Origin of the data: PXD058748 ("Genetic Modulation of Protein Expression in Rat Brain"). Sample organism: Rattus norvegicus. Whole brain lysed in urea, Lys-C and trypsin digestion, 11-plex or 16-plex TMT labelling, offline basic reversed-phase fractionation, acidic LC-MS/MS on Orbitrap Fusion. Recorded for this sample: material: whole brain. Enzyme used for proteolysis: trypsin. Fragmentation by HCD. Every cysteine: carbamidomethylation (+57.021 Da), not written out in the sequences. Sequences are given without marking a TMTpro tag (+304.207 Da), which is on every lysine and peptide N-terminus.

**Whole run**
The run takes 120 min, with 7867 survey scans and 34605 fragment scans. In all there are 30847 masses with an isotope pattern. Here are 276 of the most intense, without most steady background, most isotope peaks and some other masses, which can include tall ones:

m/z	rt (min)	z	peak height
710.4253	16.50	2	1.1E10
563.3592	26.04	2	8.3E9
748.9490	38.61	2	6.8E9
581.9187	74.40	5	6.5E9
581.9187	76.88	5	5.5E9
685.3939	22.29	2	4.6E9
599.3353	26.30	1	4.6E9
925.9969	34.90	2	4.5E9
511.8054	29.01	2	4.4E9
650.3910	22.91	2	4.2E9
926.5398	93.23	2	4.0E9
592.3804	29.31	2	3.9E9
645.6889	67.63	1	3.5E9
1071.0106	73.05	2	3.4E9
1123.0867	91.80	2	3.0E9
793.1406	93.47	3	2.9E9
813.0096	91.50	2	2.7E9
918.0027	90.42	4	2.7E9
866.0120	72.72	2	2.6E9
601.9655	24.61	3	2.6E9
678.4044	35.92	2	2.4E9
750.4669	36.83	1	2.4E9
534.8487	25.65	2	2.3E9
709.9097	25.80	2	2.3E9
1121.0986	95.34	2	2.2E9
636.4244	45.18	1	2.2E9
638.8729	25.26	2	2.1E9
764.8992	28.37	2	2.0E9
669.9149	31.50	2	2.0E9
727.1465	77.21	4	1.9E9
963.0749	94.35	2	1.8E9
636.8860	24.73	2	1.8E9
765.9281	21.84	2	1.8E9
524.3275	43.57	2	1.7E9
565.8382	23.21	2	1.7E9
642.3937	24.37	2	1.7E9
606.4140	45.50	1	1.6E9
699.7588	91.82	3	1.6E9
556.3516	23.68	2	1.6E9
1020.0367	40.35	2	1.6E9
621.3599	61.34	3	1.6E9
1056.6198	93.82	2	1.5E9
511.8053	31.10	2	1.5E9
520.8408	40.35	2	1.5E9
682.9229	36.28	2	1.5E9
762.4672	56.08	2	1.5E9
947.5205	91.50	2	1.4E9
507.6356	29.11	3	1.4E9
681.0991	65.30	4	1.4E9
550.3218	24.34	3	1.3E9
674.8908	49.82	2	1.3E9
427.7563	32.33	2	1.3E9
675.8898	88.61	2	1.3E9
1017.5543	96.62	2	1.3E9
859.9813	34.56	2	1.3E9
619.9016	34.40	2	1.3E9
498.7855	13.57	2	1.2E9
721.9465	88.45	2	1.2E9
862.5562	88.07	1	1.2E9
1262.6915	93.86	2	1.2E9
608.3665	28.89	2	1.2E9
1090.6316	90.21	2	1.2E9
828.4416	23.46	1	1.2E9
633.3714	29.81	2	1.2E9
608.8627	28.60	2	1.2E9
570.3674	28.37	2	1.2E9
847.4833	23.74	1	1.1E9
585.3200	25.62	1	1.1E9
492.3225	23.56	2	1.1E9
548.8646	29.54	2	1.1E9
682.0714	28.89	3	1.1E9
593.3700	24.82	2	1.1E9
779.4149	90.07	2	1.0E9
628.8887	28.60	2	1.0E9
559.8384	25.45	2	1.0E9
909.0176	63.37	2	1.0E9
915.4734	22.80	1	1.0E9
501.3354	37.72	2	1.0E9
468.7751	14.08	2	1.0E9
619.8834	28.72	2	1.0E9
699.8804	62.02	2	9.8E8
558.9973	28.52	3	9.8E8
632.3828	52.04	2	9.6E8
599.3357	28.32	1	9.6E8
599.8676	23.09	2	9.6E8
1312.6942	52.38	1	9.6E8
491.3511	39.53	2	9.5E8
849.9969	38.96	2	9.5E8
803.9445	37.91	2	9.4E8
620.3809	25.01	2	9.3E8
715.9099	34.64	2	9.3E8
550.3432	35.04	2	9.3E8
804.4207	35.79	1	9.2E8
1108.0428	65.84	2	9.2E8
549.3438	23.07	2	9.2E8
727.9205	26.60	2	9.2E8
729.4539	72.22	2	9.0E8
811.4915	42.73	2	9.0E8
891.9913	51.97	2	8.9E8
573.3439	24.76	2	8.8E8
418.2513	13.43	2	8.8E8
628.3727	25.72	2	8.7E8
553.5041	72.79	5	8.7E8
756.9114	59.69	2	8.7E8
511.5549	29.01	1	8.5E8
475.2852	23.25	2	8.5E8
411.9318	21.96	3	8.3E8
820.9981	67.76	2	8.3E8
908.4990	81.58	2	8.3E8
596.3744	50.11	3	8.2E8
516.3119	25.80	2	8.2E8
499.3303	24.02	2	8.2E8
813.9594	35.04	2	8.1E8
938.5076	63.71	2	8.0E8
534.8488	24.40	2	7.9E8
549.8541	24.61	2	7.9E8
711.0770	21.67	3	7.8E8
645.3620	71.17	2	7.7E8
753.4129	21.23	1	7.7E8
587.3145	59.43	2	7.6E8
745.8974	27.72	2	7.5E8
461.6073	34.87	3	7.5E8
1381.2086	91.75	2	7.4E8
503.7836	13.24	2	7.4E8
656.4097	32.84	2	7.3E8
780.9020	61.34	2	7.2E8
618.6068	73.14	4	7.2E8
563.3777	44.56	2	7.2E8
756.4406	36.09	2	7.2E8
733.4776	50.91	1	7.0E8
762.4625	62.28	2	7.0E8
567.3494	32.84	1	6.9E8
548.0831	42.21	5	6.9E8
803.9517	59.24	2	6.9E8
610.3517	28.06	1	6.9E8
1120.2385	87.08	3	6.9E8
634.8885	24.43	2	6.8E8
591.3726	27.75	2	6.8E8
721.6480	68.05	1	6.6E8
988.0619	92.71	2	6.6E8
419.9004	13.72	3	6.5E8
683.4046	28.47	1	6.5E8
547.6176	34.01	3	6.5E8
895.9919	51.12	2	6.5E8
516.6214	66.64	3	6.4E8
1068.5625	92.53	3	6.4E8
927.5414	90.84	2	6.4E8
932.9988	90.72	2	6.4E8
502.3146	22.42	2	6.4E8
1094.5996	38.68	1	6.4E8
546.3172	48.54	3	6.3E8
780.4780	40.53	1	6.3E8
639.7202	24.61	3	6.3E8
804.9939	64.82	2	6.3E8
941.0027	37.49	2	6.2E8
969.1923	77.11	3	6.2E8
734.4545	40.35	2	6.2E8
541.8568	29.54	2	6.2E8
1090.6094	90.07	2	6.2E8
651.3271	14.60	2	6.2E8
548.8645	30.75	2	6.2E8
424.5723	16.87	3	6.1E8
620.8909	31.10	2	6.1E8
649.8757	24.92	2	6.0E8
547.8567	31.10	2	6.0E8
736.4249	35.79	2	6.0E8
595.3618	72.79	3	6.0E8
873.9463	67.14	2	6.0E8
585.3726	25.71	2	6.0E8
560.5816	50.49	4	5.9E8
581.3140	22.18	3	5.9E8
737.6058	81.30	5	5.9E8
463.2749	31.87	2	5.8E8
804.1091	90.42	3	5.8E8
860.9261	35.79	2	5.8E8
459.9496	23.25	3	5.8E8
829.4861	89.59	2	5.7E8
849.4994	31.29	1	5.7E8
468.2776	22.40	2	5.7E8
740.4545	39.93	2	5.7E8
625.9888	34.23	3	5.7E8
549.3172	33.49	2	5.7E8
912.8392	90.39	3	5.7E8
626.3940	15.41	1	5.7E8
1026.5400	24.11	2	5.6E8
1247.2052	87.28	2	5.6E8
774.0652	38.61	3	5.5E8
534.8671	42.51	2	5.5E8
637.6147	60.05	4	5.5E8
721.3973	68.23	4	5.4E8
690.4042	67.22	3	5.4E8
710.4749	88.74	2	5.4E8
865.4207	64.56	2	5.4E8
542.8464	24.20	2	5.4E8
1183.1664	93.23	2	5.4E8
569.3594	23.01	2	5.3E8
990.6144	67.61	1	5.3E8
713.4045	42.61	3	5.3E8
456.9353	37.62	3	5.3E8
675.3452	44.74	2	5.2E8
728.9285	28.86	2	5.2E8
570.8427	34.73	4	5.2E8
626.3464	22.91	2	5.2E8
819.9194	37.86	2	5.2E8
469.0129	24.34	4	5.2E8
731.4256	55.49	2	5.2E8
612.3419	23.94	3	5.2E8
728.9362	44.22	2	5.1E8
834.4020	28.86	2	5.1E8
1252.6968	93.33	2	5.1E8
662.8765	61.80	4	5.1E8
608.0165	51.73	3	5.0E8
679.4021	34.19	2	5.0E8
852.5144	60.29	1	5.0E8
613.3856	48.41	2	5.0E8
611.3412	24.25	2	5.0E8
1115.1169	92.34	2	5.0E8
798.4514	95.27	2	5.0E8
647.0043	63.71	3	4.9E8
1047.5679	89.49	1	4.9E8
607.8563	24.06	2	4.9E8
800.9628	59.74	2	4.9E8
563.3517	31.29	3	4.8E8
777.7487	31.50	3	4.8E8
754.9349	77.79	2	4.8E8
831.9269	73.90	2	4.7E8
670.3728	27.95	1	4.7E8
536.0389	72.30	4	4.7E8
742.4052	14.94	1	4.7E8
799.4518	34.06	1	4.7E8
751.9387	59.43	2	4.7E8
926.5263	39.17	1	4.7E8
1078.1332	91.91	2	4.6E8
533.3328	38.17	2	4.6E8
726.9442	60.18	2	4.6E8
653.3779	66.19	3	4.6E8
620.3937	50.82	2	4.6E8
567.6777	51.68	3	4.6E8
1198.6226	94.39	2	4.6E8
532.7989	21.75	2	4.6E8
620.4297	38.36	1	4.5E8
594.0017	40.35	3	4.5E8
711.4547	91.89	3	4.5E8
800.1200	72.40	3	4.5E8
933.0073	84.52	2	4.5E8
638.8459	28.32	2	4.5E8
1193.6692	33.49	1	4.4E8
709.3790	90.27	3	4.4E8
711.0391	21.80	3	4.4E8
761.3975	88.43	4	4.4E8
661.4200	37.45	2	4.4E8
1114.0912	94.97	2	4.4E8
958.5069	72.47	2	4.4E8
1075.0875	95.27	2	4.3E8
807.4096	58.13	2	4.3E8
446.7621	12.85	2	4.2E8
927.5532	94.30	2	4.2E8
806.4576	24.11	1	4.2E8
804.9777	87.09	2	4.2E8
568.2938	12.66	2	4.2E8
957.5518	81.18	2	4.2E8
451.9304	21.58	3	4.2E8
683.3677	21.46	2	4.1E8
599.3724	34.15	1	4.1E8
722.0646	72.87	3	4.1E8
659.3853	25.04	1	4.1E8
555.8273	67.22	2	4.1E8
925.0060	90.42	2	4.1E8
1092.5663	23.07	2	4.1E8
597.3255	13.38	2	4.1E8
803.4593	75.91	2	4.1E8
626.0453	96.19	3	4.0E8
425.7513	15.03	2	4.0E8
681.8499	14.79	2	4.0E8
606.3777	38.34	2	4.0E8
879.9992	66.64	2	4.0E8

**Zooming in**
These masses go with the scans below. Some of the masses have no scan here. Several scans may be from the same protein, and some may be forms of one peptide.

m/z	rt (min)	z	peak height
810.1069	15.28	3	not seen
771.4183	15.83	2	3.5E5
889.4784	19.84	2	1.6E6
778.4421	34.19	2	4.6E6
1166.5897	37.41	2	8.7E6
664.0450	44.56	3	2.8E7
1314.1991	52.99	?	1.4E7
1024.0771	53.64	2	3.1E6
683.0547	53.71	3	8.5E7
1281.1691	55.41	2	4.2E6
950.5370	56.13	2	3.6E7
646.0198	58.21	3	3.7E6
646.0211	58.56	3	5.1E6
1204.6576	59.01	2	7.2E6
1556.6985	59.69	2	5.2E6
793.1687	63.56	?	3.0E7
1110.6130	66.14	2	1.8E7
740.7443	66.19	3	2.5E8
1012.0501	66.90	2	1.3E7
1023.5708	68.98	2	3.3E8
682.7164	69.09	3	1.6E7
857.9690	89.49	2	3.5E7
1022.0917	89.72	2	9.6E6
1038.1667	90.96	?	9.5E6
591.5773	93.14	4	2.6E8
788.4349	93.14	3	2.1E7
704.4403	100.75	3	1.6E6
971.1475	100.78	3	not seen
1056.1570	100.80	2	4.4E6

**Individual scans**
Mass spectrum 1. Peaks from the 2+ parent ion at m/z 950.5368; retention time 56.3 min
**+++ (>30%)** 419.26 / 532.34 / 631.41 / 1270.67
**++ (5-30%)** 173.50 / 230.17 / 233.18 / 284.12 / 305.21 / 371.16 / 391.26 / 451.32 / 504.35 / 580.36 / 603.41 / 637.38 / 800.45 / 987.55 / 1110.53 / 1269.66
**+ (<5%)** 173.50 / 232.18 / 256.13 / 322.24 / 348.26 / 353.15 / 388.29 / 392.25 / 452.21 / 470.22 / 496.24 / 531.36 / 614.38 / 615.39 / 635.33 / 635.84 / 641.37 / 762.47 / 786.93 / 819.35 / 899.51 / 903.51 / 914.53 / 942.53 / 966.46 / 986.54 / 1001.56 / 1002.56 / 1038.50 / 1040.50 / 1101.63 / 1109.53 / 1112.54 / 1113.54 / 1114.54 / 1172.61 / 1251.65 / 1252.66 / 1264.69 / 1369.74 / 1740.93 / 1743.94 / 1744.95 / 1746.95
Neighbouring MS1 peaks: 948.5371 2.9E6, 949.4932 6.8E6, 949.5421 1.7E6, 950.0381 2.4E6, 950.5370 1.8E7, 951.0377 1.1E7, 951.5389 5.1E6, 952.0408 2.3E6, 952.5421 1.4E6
Interpreted peaks: 451.32 -> y1, 580.36 -> y2, 637.38 -> y3, 800.45 -> y4, 899.51 -> y5, 986.54 -> y6, 1172.61 -> y8, 1269.66 -> y9, 635.33 -> y9++, 419.26 -> b1, 532.34 -> b2, 631.41 -> b3, 914.53 -> b6, 1001.56 -> b7, 1251.65 -> y9-H2O, 614.38 -> b3-NH3, 391.26 -> a1, 504.35 -> a2, 603.41 -> a3, 284.12 -> internal-PGE, 371.16 -> internal-PGES, 470.22 -> internal-PGESV, 305.21 -> cleaved tag, 635.84 -> y9++ M+1
Assignment: NLVPGESVYGEK
How sure: confident
Source protein: rRNA 2'-O-methyltransferase fibrillarin (Fbl, P22509)

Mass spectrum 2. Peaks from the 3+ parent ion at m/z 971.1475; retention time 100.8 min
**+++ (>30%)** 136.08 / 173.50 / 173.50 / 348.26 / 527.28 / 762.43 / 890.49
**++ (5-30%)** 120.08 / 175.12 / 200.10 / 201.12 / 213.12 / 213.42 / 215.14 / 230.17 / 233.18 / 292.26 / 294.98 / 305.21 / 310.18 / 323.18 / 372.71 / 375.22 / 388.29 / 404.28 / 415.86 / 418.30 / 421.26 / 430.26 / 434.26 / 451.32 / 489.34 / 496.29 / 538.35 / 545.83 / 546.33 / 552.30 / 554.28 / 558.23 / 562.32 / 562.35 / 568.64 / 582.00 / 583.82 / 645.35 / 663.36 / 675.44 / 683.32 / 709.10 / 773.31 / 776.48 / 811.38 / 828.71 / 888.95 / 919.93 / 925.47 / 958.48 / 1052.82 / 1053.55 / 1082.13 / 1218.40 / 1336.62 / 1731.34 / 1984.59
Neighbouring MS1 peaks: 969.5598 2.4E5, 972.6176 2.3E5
Interpreted peaks: 175.12 -> y1, 554.28 -> y4, 683.32 -> y5, 811.38 -> y6, 434.26 -> b1, 562.32 -> b2, 663.36 -> b3, 762.43 -> b4, 890.49 -> b5, 1053.55 -> b6, 1336.62 -> y11-CH4SO, 645.35 -> b3-H2O, 136.08 -> immonium Y, 305.21 -> cleaved tag
Assignment: EQTVQYILTMVDDM[Oxidation]LQENHQR
How sure: possible
Other contenders: EQTVQYILTM[Oxidation]VDDMLQENHQR [possible]
Localization is not certain.
Source protein: V-type proton ATPase subunit H (Atp6v1h, A0A8I5ZWI2)

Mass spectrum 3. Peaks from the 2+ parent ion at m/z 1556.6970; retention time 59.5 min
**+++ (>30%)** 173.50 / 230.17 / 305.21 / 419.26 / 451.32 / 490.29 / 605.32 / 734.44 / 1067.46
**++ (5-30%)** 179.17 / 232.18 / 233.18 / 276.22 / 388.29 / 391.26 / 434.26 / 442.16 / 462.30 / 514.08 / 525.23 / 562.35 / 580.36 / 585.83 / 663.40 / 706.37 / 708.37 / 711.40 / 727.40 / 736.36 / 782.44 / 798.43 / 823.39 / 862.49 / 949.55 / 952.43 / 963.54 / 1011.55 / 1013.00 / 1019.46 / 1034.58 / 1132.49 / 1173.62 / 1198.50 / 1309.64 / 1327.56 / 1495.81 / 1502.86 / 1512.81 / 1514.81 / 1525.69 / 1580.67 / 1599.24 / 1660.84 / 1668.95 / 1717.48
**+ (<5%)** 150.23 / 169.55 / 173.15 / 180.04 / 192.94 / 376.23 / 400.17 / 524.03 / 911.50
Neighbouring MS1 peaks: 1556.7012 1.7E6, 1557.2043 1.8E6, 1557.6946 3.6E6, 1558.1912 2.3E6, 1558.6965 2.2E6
Interpreted peaks: 451.32 -> y1, 580.36 -> y2, 727.40 -> y3, 798.43 -> y4, 419.26 -> b1, 490.29 -> b2, 605.32 -> b3, 736.36 -> b4, 823.39 -> b5, 952.43 -> b6, 1067.46 -> b7, 1198.50 -> b8, 562.35 -> y2-H2O, 663.40 -> y3-CH4SO, 734.44 -> y4-CH4SO, 862.49 -> y5-CH4SO, 963.54 -> y6-CH4SO, 1034.58 -> y7-CH4SO, 1309.64 -> y9-CH4SO, 391.26 -> a1, 462.30 -> a2, 708.37 -> a4, 305.21 -> cleaved tag
Assignment: NADMSEDMQQDAVDCATQAM[Oxidation]EK
How sure: likely
Other contenders: NADMSEDM[Oxidation]QQDAVDCATQAMEK [unlikely]
Localization is not certain.
Source protein: Dynein light chain 2, cytoplasmic (Dynll2, Q78P75)

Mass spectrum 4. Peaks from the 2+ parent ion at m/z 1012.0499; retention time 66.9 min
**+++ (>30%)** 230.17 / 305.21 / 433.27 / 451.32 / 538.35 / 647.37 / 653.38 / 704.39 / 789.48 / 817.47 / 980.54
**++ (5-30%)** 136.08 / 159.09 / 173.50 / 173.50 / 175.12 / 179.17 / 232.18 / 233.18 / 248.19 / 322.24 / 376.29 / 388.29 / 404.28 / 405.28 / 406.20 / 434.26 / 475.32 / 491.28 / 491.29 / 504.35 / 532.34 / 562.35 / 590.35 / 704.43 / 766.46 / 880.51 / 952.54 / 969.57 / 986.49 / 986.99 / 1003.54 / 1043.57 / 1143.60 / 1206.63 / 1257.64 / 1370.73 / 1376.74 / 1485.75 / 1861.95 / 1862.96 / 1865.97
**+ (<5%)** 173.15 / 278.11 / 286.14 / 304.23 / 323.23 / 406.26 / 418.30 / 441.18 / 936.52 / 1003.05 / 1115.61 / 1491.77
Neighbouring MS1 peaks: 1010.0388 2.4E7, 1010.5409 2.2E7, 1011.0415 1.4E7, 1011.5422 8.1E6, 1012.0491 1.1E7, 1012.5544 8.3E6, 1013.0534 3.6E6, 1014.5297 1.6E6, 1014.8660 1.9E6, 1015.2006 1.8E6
Interpreted peaks: 451.32 -> y1, 538.35 -> y2, 653.38 -> y3, 766.46 -> y4, 880.51 -> y5, 1043.57 -> y6, 1206.63 -> y7, 1376.74 -> y9, 1491.77 -> y10, 433.27 -> b1, 532.34 -> b2, 647.37 -> b3, 704.39 -> b4, 817.47 -> b5, 980.54 -> b6, 1143.60 -> b7, 1257.64 -> b8, 1370.73 -> b9, 1485.75 -> b10, 405.28 -> a1, 504.35 -> a2, 789.48 -> a5, 952.54 -> a6, 1115.61 -> a7, 1003.05 -> precursor-H2O++, 1003.54 -> precursor-NH3++, 278.11 -> internal-YN, 286.14 -> internal-DGI, 441.18 -> internal-YYN, 136.08 -> immonium Y, 305.21 -> cleaved tag
Assignment: QVDGIYYNLDSK
How sure: confident
Source protein: Aspartate dehydrogenase domain-containing protein (rCG_54248, A6JAP0)

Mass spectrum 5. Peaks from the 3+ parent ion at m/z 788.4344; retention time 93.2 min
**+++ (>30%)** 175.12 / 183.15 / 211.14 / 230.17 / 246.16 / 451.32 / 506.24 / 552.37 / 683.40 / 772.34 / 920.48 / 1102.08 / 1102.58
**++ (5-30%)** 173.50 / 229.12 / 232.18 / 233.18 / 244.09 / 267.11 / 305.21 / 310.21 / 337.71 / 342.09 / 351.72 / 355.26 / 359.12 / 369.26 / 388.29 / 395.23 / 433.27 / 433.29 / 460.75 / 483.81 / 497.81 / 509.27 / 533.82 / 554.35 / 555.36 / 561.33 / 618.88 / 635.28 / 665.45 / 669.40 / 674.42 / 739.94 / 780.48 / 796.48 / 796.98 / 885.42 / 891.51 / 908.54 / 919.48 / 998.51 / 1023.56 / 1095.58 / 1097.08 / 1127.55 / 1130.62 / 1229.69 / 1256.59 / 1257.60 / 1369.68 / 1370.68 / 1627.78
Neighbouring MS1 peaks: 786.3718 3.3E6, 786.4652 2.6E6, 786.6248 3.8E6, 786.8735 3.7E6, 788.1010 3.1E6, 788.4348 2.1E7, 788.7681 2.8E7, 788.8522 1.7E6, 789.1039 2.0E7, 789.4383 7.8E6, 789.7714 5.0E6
Interpreted peaks: 175.12 -> y1, 246.16 -> y2, 506.24 -> y4, 635.28 -> y5, 772.34 -> y6, 885.42 -> y7, 998.51 -> y8, 1127.55 -> y9, 1256.59 -> y10, 1369.68 -> y11, 369.26 -> b1++, 433.29 -> b2++, 497.81 -> b3++, 554.35 -> b4++, 618.88 -> b5++, 683.40 -> b6++, 739.94 -> b7++, 796.48 -> b8++, 305.21 -> cleaved tag, 796.98 -> b8++ M+1, 1257.60 -> y10 M+1, 1370.68 -> y11 M+1
Assignment: KQELEEILHEMEAR
How sure: confident
Source protein: Myosin heavy chain 11 (Myh11, A0A8I5ZNN9)
Likely co-fragmented peptide: QQLDMPLVLDQDLTK, charge 3, m/z 789.11; its peaks: 451.32 -> y1, 552.37 -> y2, 561.33 -> b2, 665.45 -> y3, 674.42 -> b3, 780.48 -> y4, 908.54 -> y5, 920.48 -> b5, 1023.56 -> y6, 1130.62 -> b7, 1229.69 -> b8

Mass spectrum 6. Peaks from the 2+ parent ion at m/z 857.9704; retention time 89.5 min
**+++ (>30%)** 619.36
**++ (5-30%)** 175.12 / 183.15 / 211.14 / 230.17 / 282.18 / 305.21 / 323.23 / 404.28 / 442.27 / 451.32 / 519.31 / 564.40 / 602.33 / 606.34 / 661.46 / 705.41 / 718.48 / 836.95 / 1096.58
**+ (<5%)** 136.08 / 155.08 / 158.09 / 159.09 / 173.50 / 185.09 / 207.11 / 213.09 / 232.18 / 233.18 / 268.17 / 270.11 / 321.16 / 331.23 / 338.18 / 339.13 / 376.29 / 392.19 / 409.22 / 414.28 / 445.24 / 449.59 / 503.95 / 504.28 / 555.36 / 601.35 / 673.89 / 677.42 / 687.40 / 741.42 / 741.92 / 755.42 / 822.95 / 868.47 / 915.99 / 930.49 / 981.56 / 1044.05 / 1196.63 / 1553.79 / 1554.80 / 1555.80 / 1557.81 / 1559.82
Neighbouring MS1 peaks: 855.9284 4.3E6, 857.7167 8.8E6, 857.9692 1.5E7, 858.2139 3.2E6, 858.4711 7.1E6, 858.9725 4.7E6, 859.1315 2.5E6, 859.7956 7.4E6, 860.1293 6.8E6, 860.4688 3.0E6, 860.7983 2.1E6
Interpreted peaks: 175.12 -> y1, 338.18 -> y2, 409.22 -> y3, 619.36 -> y5, 1196.63 -> y10, 404.28 -> b1, 519.31 -> b2, 606.34 -> b3, 705.41 -> b4, 868.47 -> b5, 981.56 -> b6, 1096.58 -> b7, 158.09 -> y1-NH3, 321.16 -> y2-NH3, 392.19 -> y3-NH3, 602.33 -> y5-NH3, 687.40 -> b4-H2O, 376.29 -> a1, 677.42 -> a4, 183.15 -> internal-PL-CO, 185.09 -> internal-DP-CO, 211.14 -> internal-PL, 213.09 -> internal-DP, 282.18 -> internal-PLA, 445.24 -> internal-PLAY, 136.08 -> immonium Y, 305.21 -> cleaved tag
Assignment: VDSVYLDPLAYR
How sure: confident
Source protein: Gasdermin E (Gsdme, F1MAG0)

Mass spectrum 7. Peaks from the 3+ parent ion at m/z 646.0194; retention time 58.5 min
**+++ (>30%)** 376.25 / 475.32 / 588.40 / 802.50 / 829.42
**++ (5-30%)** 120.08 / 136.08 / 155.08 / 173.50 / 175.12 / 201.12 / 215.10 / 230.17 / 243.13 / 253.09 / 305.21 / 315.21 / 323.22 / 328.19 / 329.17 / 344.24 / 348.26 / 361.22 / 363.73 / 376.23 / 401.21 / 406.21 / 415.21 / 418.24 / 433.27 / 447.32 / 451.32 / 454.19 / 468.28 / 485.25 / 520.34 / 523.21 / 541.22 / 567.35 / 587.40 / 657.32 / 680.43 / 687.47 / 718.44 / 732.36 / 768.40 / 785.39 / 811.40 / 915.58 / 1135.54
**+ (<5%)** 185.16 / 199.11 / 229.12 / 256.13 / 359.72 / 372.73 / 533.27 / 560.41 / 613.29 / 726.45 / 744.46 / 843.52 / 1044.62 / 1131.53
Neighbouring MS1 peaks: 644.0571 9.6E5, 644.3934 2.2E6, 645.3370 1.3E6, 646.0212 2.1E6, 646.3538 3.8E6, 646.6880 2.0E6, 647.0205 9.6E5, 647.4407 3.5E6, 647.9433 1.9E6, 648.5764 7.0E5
Interpreted peaks: 175.12 -> y1, 376.25 -> b1, 475.32 -> b2, 588.40 -> b3, 687.47 -> b4, 802.50 -> b5, 915.58 -> b6, 1044.62 -> b7, 348.26 -> a1, 447.32 -> a2, 560.41 -> a3, 155.08 -> internal-PG, 201.12 -> internal-SI, 215.10 -> internal-VD, 229.12 -> internal-DL, 243.13 -> internal-LE, 256.13 -> internal-PGT, 328.19 -> internal-LVD, 305.21 -> cleaved tag
Assignment: AVLVDLEPGTM[Oxidation]DSIR
How sure: confident
Source protein: Tubulin beta chain (Tubb1, A6KL34)

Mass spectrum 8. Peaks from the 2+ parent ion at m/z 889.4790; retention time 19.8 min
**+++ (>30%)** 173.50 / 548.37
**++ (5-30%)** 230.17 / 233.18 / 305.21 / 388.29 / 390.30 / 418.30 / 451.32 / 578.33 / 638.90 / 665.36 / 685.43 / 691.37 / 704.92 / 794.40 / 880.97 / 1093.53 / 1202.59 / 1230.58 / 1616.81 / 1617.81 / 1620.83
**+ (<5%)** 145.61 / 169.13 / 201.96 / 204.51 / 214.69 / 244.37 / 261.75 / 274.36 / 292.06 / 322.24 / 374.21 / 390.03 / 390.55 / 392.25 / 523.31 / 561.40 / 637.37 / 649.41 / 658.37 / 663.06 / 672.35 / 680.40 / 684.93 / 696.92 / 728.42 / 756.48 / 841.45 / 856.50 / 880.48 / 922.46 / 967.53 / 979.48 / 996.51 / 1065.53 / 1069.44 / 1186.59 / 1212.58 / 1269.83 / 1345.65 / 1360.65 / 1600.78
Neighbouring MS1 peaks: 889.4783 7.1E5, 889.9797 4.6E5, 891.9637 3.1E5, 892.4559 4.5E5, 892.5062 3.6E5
Interpreted peaks: 451.32 -> y1, 548.37 -> y2, 685.43 -> y3, 856.50 -> y5, 1360.65 -> y9, 418.30 -> b1, 578.33 -> b2, 665.36 -> b3, 794.40 -> b4, 922.46 -> b5, 979.48 -> b6, 1093.53 -> b7, 1230.58 -> b8, 967.53 -> y6-NH3, 1212.58 -> b8-H2O, 390.30 -> a1, 637.37 -> a3, 1065.53 -> a7, 1202.59 -> a8, 880.48 -> precursor-H2O++, 880.97 -> precursor-NH3++, 305.21 -> cleaved tag
Assignment: LCSEQGNHPK
How sure: confident
Source protein: Myosin heavy chain 11 (Myh11, A0A8I5ZNN9)

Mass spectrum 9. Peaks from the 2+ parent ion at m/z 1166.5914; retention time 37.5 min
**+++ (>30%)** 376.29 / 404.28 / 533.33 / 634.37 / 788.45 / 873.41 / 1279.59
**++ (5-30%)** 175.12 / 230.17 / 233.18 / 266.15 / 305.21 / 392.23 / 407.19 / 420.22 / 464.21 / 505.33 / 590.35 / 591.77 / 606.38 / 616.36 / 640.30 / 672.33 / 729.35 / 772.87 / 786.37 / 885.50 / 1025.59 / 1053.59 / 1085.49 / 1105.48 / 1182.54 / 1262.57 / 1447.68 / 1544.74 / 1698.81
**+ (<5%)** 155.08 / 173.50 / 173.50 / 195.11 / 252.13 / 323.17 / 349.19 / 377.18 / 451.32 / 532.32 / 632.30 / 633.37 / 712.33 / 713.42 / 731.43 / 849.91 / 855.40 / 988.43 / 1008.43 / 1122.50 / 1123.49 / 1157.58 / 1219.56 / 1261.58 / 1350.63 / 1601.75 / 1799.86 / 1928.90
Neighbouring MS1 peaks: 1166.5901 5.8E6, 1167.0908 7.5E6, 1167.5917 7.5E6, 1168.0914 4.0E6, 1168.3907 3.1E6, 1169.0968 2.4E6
Interpreted peaks: 175.12 -> y1, 377.18 -> y3, 464.21 -> y4, 632.30 -> y6, 729.35 -> y7, 786.37 -> y8, 873.41 -> y9, 988.43 -> y10, 1085.49 -> y11, 1182.54 -> y12, 591.77 -> y12++, 1279.59 -> y13, 640.30 -> y13++, 1350.63 -> y14, 1447.68 -> y15, 1544.74 -> y16, 772.87 -> y16++, 1601.75 -> y17, 1698.81 -> y18, 849.91 -> y18++, 1799.86 -> y19, 1928.90 -> y20, 404.28 -> b1, 533.33 -> b2, 634.37 -> b3, 731.43 -> b4, 788.45 -> b5, 885.50 -> b6, 1053.59 -> b8, 712.33 -> y7-NH3, 855.40 -> y9-H2O, 1261.58 -> y13-H2O, 1262.57 -> y13-NH3, 616.36 -> b3-H2O, 713.42 -> b4-H2O, 376.29 -> a1, 505.33 -> a2, 606.38 -> a3, 1025.59 -> a8, 1157.58 -> precursor-H2O++, 155.08 -> internal-PG, 195.11 -> internal-PP, 252.13 -> internal-PGP, 266.15 -> internal-PPA, 323.17 -> internal-GPPA, 349.19 -> internal-PGPP, 407.19 -> internal-PPPD, 420.22 -> internal-PGPPA, 305.21 -> cleaved tag
Assignment: VETPGPPAPPPDSGPPASSDR
How sure: confident
Source protein: Src homology 2 domain containing F (Shf, F1M4K0)

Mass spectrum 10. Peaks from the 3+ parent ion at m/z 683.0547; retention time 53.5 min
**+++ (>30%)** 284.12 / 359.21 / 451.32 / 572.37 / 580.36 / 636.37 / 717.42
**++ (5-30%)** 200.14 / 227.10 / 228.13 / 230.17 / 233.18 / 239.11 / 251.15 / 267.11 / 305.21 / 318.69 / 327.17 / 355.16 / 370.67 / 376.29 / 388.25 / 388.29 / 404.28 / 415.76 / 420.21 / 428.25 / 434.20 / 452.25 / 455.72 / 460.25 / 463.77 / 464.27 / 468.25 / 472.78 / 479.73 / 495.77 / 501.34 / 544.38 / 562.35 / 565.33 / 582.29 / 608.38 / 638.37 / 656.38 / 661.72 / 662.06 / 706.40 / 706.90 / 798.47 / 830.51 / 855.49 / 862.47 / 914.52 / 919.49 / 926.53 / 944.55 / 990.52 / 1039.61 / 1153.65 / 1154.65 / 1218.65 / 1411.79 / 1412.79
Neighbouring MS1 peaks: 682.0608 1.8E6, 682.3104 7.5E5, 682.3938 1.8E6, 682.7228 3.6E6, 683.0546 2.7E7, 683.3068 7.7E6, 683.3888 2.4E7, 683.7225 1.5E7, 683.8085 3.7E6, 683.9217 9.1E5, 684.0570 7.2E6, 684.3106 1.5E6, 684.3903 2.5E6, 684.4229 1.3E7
Interpreted peaks: 451.32 -> y1, 580.36 -> y2, 717.42 -> y3, 359.21 -> y3++, 830.51 -> y4, 415.76 -> y4++, 944.55 -> y5, 472.78 -> y5++, 1411.79 -> y10, 706.40 -> y10++, 452.25 -> b1, 565.33 -> b2, 636.37 -> b3, 862.47 -> b5, 919.49 -> b6, 990.52 -> b7, 562.35 -> y2-H2O, 464.27 -> y5-NH3++, 501.34 -> b2-CH4SO, 572.37 -> b3-CH4SO, 798.47 -> b5-CH4SO, 855.49 -> b6-CH4SO, 926.53 -> b7-CH4SO, 1039.61 -> b8-CH4SO, 1153.65 -> b9-CH4SO, 608.38 -> a3, 661.72 -> precursor-CH4SO+++, 200.14 -> internal-LN-CO, 227.10 -> internal-PE, 228.13 -> internal-LN, 239.11 -> internal-HE-CO, 251.15 -> internal-IH, 267.11 -> internal-HE, 284.12 -> internal-PEG, 355.16 -> internal-APEG, 468.25 -> internal-PEGAL, 582.29 -> internal-PEGALN, 305.21 -> cleaved tag, 706.90 -> y10++ M+1, 1154.65 -> b9-CH4SO M+1, 1412.79 -> y10 M+1
Assignment: M[Oxidation]LAPEGALNIHEK
How sure: confident
Source protein: Phosphatidylinositol transfer protein alpha isoform (Pitpna, P16446)

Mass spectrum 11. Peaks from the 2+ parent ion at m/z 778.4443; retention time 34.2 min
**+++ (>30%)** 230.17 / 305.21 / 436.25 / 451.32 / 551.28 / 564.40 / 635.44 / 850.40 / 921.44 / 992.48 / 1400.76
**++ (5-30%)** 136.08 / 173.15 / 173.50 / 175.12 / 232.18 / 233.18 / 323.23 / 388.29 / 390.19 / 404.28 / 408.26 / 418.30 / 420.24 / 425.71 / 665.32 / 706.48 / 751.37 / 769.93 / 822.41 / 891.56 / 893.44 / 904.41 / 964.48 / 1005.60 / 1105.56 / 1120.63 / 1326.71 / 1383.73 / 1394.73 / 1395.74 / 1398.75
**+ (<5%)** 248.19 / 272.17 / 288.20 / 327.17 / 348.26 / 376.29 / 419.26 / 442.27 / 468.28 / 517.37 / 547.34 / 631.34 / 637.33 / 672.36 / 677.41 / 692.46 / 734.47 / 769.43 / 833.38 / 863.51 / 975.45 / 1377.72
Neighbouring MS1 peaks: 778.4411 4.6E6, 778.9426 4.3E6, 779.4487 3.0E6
Interpreted peaks: 451.32 -> y1, 564.40 -> y2, 635.44 -> y3, 706.48 -> y4, 891.56 -> y6, 1005.60 -> y7, 1120.63 -> y8, 436.25 -> b1, 551.28 -> b2, 665.32 -> b3, 850.40 -> b5, 921.44 -> b6, 992.48 -> b7, 1105.56 -> b8, 833.38 -> b5-NH3, 904.41 -> b6-NH3, 975.45 -> b7-NH3, 408.26 -> a1, 637.33 -> a3, 822.41 -> a5, 893.44 -> a6, 964.48 -> a7, 769.43 -> precursor-H2O++, 769.93 -> precursor-NH3++, 305.21 -> cleaved tag
Assignment: MDNNAAAIK
How sure: confident
Source protein: Ubiquitin-protein ligase E3A (Ube3a, A0ABK0L068)

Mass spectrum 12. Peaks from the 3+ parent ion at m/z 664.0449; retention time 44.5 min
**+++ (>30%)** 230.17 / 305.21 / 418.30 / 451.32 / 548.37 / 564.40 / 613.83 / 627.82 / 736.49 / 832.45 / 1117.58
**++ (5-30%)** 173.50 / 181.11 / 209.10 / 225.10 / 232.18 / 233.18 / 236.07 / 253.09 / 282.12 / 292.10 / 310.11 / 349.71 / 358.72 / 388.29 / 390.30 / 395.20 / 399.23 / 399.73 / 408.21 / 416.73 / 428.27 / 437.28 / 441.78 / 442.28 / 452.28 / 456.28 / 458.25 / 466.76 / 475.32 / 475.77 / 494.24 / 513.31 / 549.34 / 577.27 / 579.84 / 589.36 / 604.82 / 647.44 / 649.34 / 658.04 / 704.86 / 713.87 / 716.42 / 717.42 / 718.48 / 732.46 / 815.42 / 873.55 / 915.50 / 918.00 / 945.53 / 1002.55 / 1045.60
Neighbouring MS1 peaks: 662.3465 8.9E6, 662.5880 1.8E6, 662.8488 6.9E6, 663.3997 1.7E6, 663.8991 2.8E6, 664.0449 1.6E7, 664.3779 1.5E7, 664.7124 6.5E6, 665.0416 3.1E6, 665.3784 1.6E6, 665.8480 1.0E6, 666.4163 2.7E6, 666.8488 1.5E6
Interpreted peaks: 451.32 -> y1, 564.40 -> y2, 736.49 -> y4, 873.55 -> y5, 437.28 -> y5++, 1045.60 -> y7, 579.84 -> y8++, 418.30 -> b1, 475.32 -> b2, 589.36 -> b3, 717.42 -> b4, 832.45 -> b5, 945.53 -> b6, 1002.55 -> b7, 1117.58 -> b8, 627.82 -> b9++, 713.87 -> b11++, 647.44 -> y3-H2O, 718.48 -> y4-H2O, 428.27 -> y5-H2O++, 815.42 -> b5-NH3, 704.86 -> b11-H2O++, 390.30 -> a1, 658.04 -> precursor-H2O+++, 181.11 -> internal-HA-CO, 209.10 -> internal-HA, 225.10 -> internal-DH-CO, 253.09 -> internal-DH, 310.11 -> internal-GDH, 305.21 -> cleaved tag
Assignment: LGNQDLGDHATLK
How sure: confident
Source protein: Serpin family F member 2 (Serpinf2, A0A8I6AQI7)

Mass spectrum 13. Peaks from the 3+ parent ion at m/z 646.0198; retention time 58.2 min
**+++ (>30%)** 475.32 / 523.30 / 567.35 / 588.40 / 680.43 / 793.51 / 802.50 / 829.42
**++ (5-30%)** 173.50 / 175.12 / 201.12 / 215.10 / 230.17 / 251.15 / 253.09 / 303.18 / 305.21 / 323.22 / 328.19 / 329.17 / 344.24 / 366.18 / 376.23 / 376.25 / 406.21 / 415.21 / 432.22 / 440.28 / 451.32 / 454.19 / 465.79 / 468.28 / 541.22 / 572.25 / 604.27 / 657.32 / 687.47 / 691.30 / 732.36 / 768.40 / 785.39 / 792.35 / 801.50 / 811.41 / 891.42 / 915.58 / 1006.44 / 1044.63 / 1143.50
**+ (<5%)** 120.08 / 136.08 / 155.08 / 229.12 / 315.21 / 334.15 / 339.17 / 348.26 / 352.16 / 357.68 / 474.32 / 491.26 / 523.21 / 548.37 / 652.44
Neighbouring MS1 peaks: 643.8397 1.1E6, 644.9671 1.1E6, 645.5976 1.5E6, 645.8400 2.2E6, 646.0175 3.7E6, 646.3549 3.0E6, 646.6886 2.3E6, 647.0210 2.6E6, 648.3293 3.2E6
The same precursor as scan 7 and at about the same time. The peaks in common include that scan's b1, b2, b3, b4, b5, b6, b7 and y1.
Interpreted peaks: 175.12 -> y1, 376.25 -> b1, 475.32 -> b2, 588.40 -> b3, 687.47 -> b4, 802.50 -> b5, 915.58 -> b6, 1044.63 -> b7, 348.26 -> a1, 328.19 -> internal-LVD, 305.21 -> cleaved tag
Assignment: AVLVDLEPGTM[Oxidation]DSIR
How sure: confident
Source protein: Tubulin beta chain (Tubb1, A6KL34)

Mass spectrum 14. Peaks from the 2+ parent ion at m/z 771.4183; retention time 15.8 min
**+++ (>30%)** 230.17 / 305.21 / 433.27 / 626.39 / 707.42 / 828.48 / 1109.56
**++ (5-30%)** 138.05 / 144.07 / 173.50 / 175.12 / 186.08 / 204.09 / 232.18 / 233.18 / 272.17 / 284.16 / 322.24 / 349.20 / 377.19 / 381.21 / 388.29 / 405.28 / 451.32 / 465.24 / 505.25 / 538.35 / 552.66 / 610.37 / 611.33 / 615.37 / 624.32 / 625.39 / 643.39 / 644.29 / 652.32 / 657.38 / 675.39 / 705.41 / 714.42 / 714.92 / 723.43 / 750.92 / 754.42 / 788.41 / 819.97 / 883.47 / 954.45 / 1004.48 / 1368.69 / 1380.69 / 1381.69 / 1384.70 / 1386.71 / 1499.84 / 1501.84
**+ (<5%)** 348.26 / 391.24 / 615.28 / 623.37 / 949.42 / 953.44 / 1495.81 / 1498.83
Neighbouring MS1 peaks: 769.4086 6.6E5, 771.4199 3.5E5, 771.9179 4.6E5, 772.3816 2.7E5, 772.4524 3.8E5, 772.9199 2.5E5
Interpreted peaks: 451.32 -> y1, 538.35 -> y2, 754.42 -> y4, 883.47 -> y5, 1109.56 -> y7, 433.27 -> b1, 788.41 -> b4, 1004.48 -> b6, 405.28 -> a1, 305.21 -> cleaved tag
Assignment: QPEESESK
How sure: possible
Source protein: Protein SON (Son, F1MAQ7), if the peptide is right

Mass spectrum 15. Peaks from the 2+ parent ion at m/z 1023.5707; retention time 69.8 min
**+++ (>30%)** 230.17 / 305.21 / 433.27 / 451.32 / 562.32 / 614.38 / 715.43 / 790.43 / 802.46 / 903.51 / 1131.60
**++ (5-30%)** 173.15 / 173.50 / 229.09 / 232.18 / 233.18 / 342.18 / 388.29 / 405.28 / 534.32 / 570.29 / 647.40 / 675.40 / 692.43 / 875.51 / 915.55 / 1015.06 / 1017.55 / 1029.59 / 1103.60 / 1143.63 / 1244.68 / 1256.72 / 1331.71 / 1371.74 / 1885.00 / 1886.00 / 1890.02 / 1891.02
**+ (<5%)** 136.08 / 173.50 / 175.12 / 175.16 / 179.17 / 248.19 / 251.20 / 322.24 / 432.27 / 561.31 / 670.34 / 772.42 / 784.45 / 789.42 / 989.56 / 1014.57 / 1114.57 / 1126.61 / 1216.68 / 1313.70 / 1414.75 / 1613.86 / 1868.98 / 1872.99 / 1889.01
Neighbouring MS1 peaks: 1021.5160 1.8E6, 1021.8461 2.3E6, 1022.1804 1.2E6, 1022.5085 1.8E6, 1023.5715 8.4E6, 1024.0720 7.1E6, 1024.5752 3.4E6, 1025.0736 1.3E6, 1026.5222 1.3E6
Interpreted peaks: 451.32 -> y1, 614.38 -> y2, 715.43 -> y3, 802.46 -> y4, 915.55 -> y5, 1029.59 -> y6, 1143.63 -> y7, 1256.72 -> y8, 1371.74 -> y9, 1613.86 -> y11, 433.27 -> b1, 562.32 -> b2, 675.40 -> b3, 790.43 -> b4, 903.51 -> b5, 1017.55 -> b6, 1131.60 -> b7, 1244.68 -> b8, 1331.71 -> b9, 784.45 -> y4-H2O, 1126.61 -> y7-NH3, 772.42 -> b4-H2O, 1114.57 -> b7-NH3, 1313.70 -> b9-H2O, 1414.75 -> b10-H2O, 405.28 -> a1, 534.32 -> a2, 647.40 -> a3, 875.51 -> a5, 989.56 -> a6, 1103.60 -> a7, 1216.68 -> a8, 1014.57 -> precursor-H2O++, 1015.06 -> precursor-NH3++, 229.09 -> internal-NN, 342.18 -> internal-INN, 136.08 -> immonium Y, 305.21 -> cleaved tag
Assignment: QELDINNISTYK
How sure: confident
Source protein: Calbindin (Calb1, P07171)

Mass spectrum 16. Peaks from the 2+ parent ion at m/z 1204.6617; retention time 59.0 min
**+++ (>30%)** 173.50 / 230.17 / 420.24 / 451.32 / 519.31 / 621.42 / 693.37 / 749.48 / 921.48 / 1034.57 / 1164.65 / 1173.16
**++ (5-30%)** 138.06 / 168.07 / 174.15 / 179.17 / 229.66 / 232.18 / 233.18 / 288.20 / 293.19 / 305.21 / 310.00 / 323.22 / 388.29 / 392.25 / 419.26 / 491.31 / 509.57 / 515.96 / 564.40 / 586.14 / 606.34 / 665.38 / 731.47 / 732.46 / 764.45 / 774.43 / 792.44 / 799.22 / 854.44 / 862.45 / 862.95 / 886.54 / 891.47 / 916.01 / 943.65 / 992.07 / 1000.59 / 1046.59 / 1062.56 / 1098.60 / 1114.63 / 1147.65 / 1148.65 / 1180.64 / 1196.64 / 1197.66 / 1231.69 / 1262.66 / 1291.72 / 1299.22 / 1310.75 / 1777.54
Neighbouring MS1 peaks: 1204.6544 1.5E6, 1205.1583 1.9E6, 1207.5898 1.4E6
Interpreted peaks: 451.32 -> y1, 564.40 -> y2, 621.42 -> y3, 749.48 -> y4, 886.54 -> y5, 1000.59 -> y6, 1114.63 -> y7, 420.24 -> b1, 519.31 -> b2, 606.34 -> b3, 693.37 -> b4, 792.44 -> b5, 921.48 -> b6, 1034.57 -> b7, 1147.65 -> b8, 731.47 -> y4-H2O, 732.46 -> y4-NH3, 1197.66 -> y8-CH4SO, 1310.75 -> y9-CH4SO, 774.43 -> b5-H2O, 392.25 -> a1, 491.31 -> a2, 665.38 -> a4, 764.45 -> a5, 305.21 -> cleaved tag, 1148.65 -> b8 M+1
Assignment: DVSSVELLM[Oxidation]NNHQGIK
How sure: confident
Source protein: Spectrin beta chain (Sptbn1, A6JQC5)

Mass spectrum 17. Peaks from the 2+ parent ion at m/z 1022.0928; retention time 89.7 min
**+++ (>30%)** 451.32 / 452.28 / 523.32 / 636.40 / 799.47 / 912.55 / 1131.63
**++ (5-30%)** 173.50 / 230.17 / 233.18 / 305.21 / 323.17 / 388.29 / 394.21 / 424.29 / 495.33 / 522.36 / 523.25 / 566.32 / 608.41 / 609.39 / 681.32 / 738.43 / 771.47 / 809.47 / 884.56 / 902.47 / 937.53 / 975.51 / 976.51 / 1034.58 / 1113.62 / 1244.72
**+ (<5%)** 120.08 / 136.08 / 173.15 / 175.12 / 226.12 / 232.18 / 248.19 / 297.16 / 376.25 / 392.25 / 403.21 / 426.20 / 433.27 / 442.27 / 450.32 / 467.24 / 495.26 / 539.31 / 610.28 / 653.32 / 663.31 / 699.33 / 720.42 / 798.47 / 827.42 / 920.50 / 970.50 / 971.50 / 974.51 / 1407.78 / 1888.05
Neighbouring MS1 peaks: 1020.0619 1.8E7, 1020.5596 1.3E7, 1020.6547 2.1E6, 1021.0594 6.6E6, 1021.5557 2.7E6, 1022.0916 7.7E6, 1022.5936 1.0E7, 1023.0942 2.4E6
Interpreted peaks: 451.32 -> y1, 522.36 -> y2, 609.39 -> y3, 738.43 -> y4, 809.47 -> y5, 937.53 -> y6, 1034.58 -> y7, 1131.63 -> y8, 566.32 -> y8++, 1244.72 -> y9, 1407.78 -> y10, 452.28 -> b1, 523.32 -> b2, 636.40 -> b3, 799.47 -> b4, 912.55 -> b5, 720.42 -> y4-H2O, 920.50 -> y6-NH3, 1113.62 -> y8-H2O, 424.29 -> a1, 495.33 -> a2, 608.41 -> a3, 771.47 -> a4, 884.56 -> a5, 226.12 -> internal-PQ, 297.16 -> internal-PQA, 323.17 -> internal-PPQ, 394.21 -> internal-PPQA, 426.20 -> internal-PQAE, 523.25 -> internal-PPQAE, 610.28 -> internal-PPQAES, 120.08 -> immonium F, 136.08 -> immonium Y, 305.21 -> cleaved tag
Assignment: FAIYLPPQAESAK
How sure: confident
Source protein: S-formylglutathione hydrolase (Esd, B0BNE5)

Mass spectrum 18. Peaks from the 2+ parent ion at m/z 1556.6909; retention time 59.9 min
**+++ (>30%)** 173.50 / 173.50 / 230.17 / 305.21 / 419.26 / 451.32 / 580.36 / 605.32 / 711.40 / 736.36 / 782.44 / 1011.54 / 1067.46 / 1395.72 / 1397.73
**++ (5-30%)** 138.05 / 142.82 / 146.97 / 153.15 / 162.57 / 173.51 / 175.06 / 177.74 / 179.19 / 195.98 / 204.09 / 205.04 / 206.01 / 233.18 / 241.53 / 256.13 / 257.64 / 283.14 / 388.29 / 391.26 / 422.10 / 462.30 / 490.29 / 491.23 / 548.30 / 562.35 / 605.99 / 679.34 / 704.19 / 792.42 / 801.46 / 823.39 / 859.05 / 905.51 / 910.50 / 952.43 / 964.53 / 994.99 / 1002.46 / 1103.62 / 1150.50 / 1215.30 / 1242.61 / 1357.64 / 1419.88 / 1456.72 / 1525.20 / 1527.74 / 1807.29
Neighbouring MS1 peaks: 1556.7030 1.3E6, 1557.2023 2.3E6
Interpreted peaks: 451.32 -> y1, 580.36 -> y2, 711.40 -> y3, 782.44 -> y4, 910.50 -> y5, 1011.54 -> y6, 1242.61 -> y8, 1357.64 -> y9, 1456.72 -> y10, 1527.74 -> y11, 419.26 -> b1, 490.29 -> b2, 605.32 -> b3, 736.36 -> b4, 823.39 -> b5, 952.43 -> b6, 1067.46 -> b7, 562.35 -> y2-H2O, 1150.50 -> b8-CH4SO, 391.26 -> a1, 462.30 -> a2, 305.21 -> cleaved tag
Assignment: NADMSEDM[Oxidation]QQDAVDCATQAMEK
How sure: confident
Source protein: Dynein light chain 2, cytoplasmic (Dynll2, Q78P75)

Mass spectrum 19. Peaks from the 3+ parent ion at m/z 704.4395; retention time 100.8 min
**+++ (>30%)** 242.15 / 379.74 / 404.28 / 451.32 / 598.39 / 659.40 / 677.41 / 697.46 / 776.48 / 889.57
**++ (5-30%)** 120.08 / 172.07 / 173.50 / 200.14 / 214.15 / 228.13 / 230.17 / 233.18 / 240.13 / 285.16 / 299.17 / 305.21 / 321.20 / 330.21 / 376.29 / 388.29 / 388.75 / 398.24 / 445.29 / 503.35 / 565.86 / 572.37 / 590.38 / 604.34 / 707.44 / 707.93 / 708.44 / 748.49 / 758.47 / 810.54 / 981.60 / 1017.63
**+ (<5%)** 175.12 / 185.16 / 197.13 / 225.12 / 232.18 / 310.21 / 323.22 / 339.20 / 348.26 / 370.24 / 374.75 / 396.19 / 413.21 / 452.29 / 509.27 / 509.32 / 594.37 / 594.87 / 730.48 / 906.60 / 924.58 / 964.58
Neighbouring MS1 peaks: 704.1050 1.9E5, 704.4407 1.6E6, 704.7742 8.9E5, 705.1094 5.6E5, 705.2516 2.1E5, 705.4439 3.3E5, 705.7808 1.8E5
Interpreted peaks: 451.32 -> y1, 598.39 -> y2, 697.46 -> y3, 810.54 -> y4, 924.58 -> y5, 981.60 -> y6, 404.28 -> b1, 503.35 -> b2, 590.38 -> b3, 677.41 -> b4, 776.48 -> b5, 889.57 -> b6, 1017.63 -> b7, 964.58 -> y6-NH3, 572.37 -> b3-H2O, 659.40 -> b4-H2O, 758.47 -> b5-H2O, 376.29 -> a1, 748.49 -> a5, 172.07 -> internal-GN, 200.14 -> internal-NI-CO, 214.15 -> internal-LQ-CO, 228.13 -> internal-NI, 242.15 -> internal-LQ, 285.16 -> internal-LGN, 299.17 -> internal-QLG, 398.24 -> internal-LGNI, 413.21 -> internal-QLGN, 120.08 -> immonium F, 305.21 -> cleaved tag
Assignment: VVSSVLQLGNIVFK
How sure: confident
Source protein: Myosin heavy chain 11 (Myh11, A0A8I5ZNN9)

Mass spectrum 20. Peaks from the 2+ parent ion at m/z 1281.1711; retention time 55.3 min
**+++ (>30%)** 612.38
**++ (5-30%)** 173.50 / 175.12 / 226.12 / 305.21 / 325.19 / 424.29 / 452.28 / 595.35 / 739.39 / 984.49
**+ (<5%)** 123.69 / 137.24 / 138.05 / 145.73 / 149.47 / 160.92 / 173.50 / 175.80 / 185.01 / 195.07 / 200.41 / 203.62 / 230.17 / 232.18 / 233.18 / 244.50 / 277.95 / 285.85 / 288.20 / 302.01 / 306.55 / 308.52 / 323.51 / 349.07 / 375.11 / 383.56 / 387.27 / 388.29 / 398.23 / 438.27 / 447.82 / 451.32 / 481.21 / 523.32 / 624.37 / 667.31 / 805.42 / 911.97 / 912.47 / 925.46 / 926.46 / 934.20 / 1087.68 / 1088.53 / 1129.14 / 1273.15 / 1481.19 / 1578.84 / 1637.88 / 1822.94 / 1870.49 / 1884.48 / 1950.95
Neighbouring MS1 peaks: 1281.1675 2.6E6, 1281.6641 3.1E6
Interpreted peaks: 175.12 -> y1, 288.20 -> y2, 387.27 -> y3, 612.38 -> y5, 984.49 -> y8, 1822.94 -> y13, 911.97 -> y13++, 452.28 -> b1, 523.32 -> b2, 624.37 -> b3, 739.39 -> b4, 925.46 -> b6, 595.35 -> y5-NH3, 424.29 -> a1, 226.12 -> internal-PQ, 325.19 -> internal-PQV, 438.27 -> internal-PQVI, 805.42 -> internal-KPCD, 305.21 -> cleaved tag, 912.47 -> y13++ M+1, 926.46 -> b6 M+1
Assignment: FATDGEGYKPCDPQVIR
How sure: confident
Source protein: Spectrin beta chain (Sptbn1, A6JQC5)

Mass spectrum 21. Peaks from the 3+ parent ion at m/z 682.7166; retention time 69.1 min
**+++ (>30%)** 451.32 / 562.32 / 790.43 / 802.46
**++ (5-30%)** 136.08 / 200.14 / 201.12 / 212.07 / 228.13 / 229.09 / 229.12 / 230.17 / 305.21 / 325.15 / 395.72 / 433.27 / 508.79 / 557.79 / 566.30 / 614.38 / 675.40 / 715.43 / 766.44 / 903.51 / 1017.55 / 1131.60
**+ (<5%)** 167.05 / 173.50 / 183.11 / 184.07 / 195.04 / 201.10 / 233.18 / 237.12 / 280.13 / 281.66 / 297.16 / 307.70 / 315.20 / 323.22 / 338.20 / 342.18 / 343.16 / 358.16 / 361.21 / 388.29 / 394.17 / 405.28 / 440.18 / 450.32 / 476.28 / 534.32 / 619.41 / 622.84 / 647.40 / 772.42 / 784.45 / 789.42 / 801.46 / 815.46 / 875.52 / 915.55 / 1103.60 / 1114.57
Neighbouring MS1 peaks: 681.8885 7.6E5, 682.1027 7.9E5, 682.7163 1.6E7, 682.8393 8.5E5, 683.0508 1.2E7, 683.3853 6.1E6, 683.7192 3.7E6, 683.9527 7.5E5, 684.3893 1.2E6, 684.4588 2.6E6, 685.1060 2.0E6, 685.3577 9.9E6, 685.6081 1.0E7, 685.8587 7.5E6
The same neutral mass as scan 15, at another charge. Shared peaks include scan 15's b5, b6, b7, y1, y2, y3, y4 and y5.
Interpreted peaks: 451.32 -> y1, 614.38 -> y2, 307.70 -> y2++, 715.43 -> y3, 802.46 -> y4, 915.55 -> y5, 433.27 -> b1, 562.32 -> b2, 675.40 -> b3, 790.43 -> b4, 903.51 -> b5, 1017.55 -> b6, 1131.60 -> b7, 784.45 -> y4-H2O, 772.42 -> b4-H2O, 1114.57 -> b7-NH3, 405.28 -> a1, 534.32 -> a2, 647.40 -> a3, 875.52 -> a5, 1103.60 -> a7, 183.11 -> internal-IS-H2O, 200.14 -> internal-IN-CO, 201.10 -> internal-NN-CO, 201.12 -> internal-IS, 228.13 -> internal-IN, 229.09 -> internal-NN, 229.12 -> internal-LD, 342.18 -> internal-INN, 343.16 -> internal-DIN, 358.16 -> internal-ELD, 136.08 -> immonium Y, 305.21 -> cleaved tag
Assignment: QELDINNISTYK
How sure: confident
Source protein: Calbindin (Calb1, P07171)

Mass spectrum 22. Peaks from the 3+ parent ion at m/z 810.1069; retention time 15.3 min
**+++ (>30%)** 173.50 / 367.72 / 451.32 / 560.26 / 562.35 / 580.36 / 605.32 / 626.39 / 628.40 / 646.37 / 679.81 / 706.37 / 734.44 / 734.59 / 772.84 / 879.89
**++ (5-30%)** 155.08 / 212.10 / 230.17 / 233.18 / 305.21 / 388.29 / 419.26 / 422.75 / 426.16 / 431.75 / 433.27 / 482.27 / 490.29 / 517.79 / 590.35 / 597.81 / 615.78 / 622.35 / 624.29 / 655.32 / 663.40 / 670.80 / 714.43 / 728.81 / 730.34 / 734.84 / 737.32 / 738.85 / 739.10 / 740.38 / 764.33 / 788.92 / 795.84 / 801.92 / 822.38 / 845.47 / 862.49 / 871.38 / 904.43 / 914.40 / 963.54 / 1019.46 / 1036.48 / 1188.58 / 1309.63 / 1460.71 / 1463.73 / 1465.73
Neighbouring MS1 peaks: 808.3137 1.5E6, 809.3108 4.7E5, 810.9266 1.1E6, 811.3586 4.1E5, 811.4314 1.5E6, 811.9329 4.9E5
Interpreted peaks: no ion series assigned
Assignment: unassigned

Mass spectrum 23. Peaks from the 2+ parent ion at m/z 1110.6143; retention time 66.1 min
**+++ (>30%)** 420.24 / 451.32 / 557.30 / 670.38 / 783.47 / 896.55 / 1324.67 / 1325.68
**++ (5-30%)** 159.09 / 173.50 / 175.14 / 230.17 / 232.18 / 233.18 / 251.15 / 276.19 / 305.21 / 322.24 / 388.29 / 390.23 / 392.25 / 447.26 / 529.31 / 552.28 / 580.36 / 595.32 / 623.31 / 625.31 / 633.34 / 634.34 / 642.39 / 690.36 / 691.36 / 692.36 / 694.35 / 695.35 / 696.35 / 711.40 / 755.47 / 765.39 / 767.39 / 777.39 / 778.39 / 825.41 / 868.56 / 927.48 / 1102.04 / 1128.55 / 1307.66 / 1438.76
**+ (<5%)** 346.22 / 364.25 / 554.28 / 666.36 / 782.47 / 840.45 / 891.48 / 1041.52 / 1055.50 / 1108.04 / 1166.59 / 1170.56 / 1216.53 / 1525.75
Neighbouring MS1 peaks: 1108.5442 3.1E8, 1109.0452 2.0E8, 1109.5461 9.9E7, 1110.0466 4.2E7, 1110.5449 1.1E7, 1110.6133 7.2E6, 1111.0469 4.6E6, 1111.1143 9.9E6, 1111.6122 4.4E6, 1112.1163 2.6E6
Interpreted peaks: 451.32 -> y1, 580.36 -> y2, 711.40 -> y3, 840.45 -> y4, 927.48 -> y5, 1041.52 -> y6, 1128.55 -> y7, 1324.67 -> y9, 420.24 -> b1, 557.30 -> b2, 670.38 -> b3, 783.47 -> b4, 896.55 -> b5, 392.25 -> a1, 529.31 -> a2, 642.39 -> a3, 755.47 -> a4, 868.56 -> a5, 251.15 -> internal-HL, 305.21 -> cleaved tag, 1325.68 -> y9 M+1
Assignment: DHLLIPVSNSEMEK
How sure: confident
Source protein: N(G),N(G)-dimethylarginine dimethylaminohydrolase 1 (Ddah1, O08557)

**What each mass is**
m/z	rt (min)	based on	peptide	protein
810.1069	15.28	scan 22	not assigned	-
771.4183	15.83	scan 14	QPEESESK (uncertain)	Son, if the peptide is right
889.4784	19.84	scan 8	LCSEQGNHPK	Myh11
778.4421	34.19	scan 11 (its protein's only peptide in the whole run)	MDNNAAAIK	Ube3a (rests on one peptide)
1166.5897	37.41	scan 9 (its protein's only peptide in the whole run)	VETPGPPAPPPDSGPPASSDR	Shf (rests on one peptide)
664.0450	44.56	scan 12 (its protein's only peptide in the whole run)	LGNQDLGDHATLK	Serpinf2 (rests on one peptide)
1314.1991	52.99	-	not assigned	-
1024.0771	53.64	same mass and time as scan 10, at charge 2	M[Oxidation]LAPEGALNIHEK	Pitpna
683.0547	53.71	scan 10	M[Oxidation]LAPEGALNIHEK	Pitpna
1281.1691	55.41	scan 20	FATDGEGYKPCDPQVIR	Sptbn1
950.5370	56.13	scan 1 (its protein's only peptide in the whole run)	NLVPGESVYGEK	Fbl (rests on one peptide)
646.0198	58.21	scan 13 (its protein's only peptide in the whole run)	AVLVDLEPGTM[Oxidation]DSIR	Tubb1 (rests on one peptide)
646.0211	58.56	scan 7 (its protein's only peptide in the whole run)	AVLVDLEPGTM[Oxidation]DSIR	Tubb1 (rests on one peptide)
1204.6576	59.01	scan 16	DVSSVELLM[Oxidation]NNHQGIK	Sptbn1
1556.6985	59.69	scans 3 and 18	NADMSEDM[Oxidation]QQDAVDCATQAMEK	Dynll2
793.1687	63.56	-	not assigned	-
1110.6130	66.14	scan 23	DHLLIPVSNSEMEK	Ddah1
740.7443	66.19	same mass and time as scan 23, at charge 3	DHLLIPVSNSEMEK	Ddah1
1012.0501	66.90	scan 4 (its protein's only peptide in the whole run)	QVDGIYYNLDSK	Aspartate dehydrogenase domain-containing protein (A6JAP0) (rests on one peptide)
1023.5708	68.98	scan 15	QELDINNISTYK	Calb1
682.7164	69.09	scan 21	QELDINNISTYK	Calb1
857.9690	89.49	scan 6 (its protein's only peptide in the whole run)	VDSVYLDPLAYR	Gsdme (rests on one peptide)
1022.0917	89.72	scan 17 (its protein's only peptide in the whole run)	FAIYLPPQAESAK	Esd (rests on one peptide)
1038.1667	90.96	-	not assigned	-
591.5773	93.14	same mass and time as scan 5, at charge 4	KQELEEILHEMEAR	Myh11
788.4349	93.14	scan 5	KQELEEILHEMEAR	Myh11
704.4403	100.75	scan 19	VVSSVLQLGNIVFK	Myh11
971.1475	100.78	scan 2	EQTVQYILTMVDDM[Oxidation]LQENHQR (site uncertain)	Atp6v1h
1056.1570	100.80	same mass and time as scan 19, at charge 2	VVSSVLQLGNIVFK	Myh11

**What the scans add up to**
- Scans 5, 8 and 19: 3 peptides of Myosin heavy chain 11 (Myh11, A0A8I5ZNN9). These scans cover residues 356-369, 560-569 and 924-937 of its 1980 residues.
- Scans 16 and 20: 2 peptides of Spectrin beta chain (Sptbn1, A6JQC5). These scans cover residues 594-610 and 1942-1957 of its 2363 residues.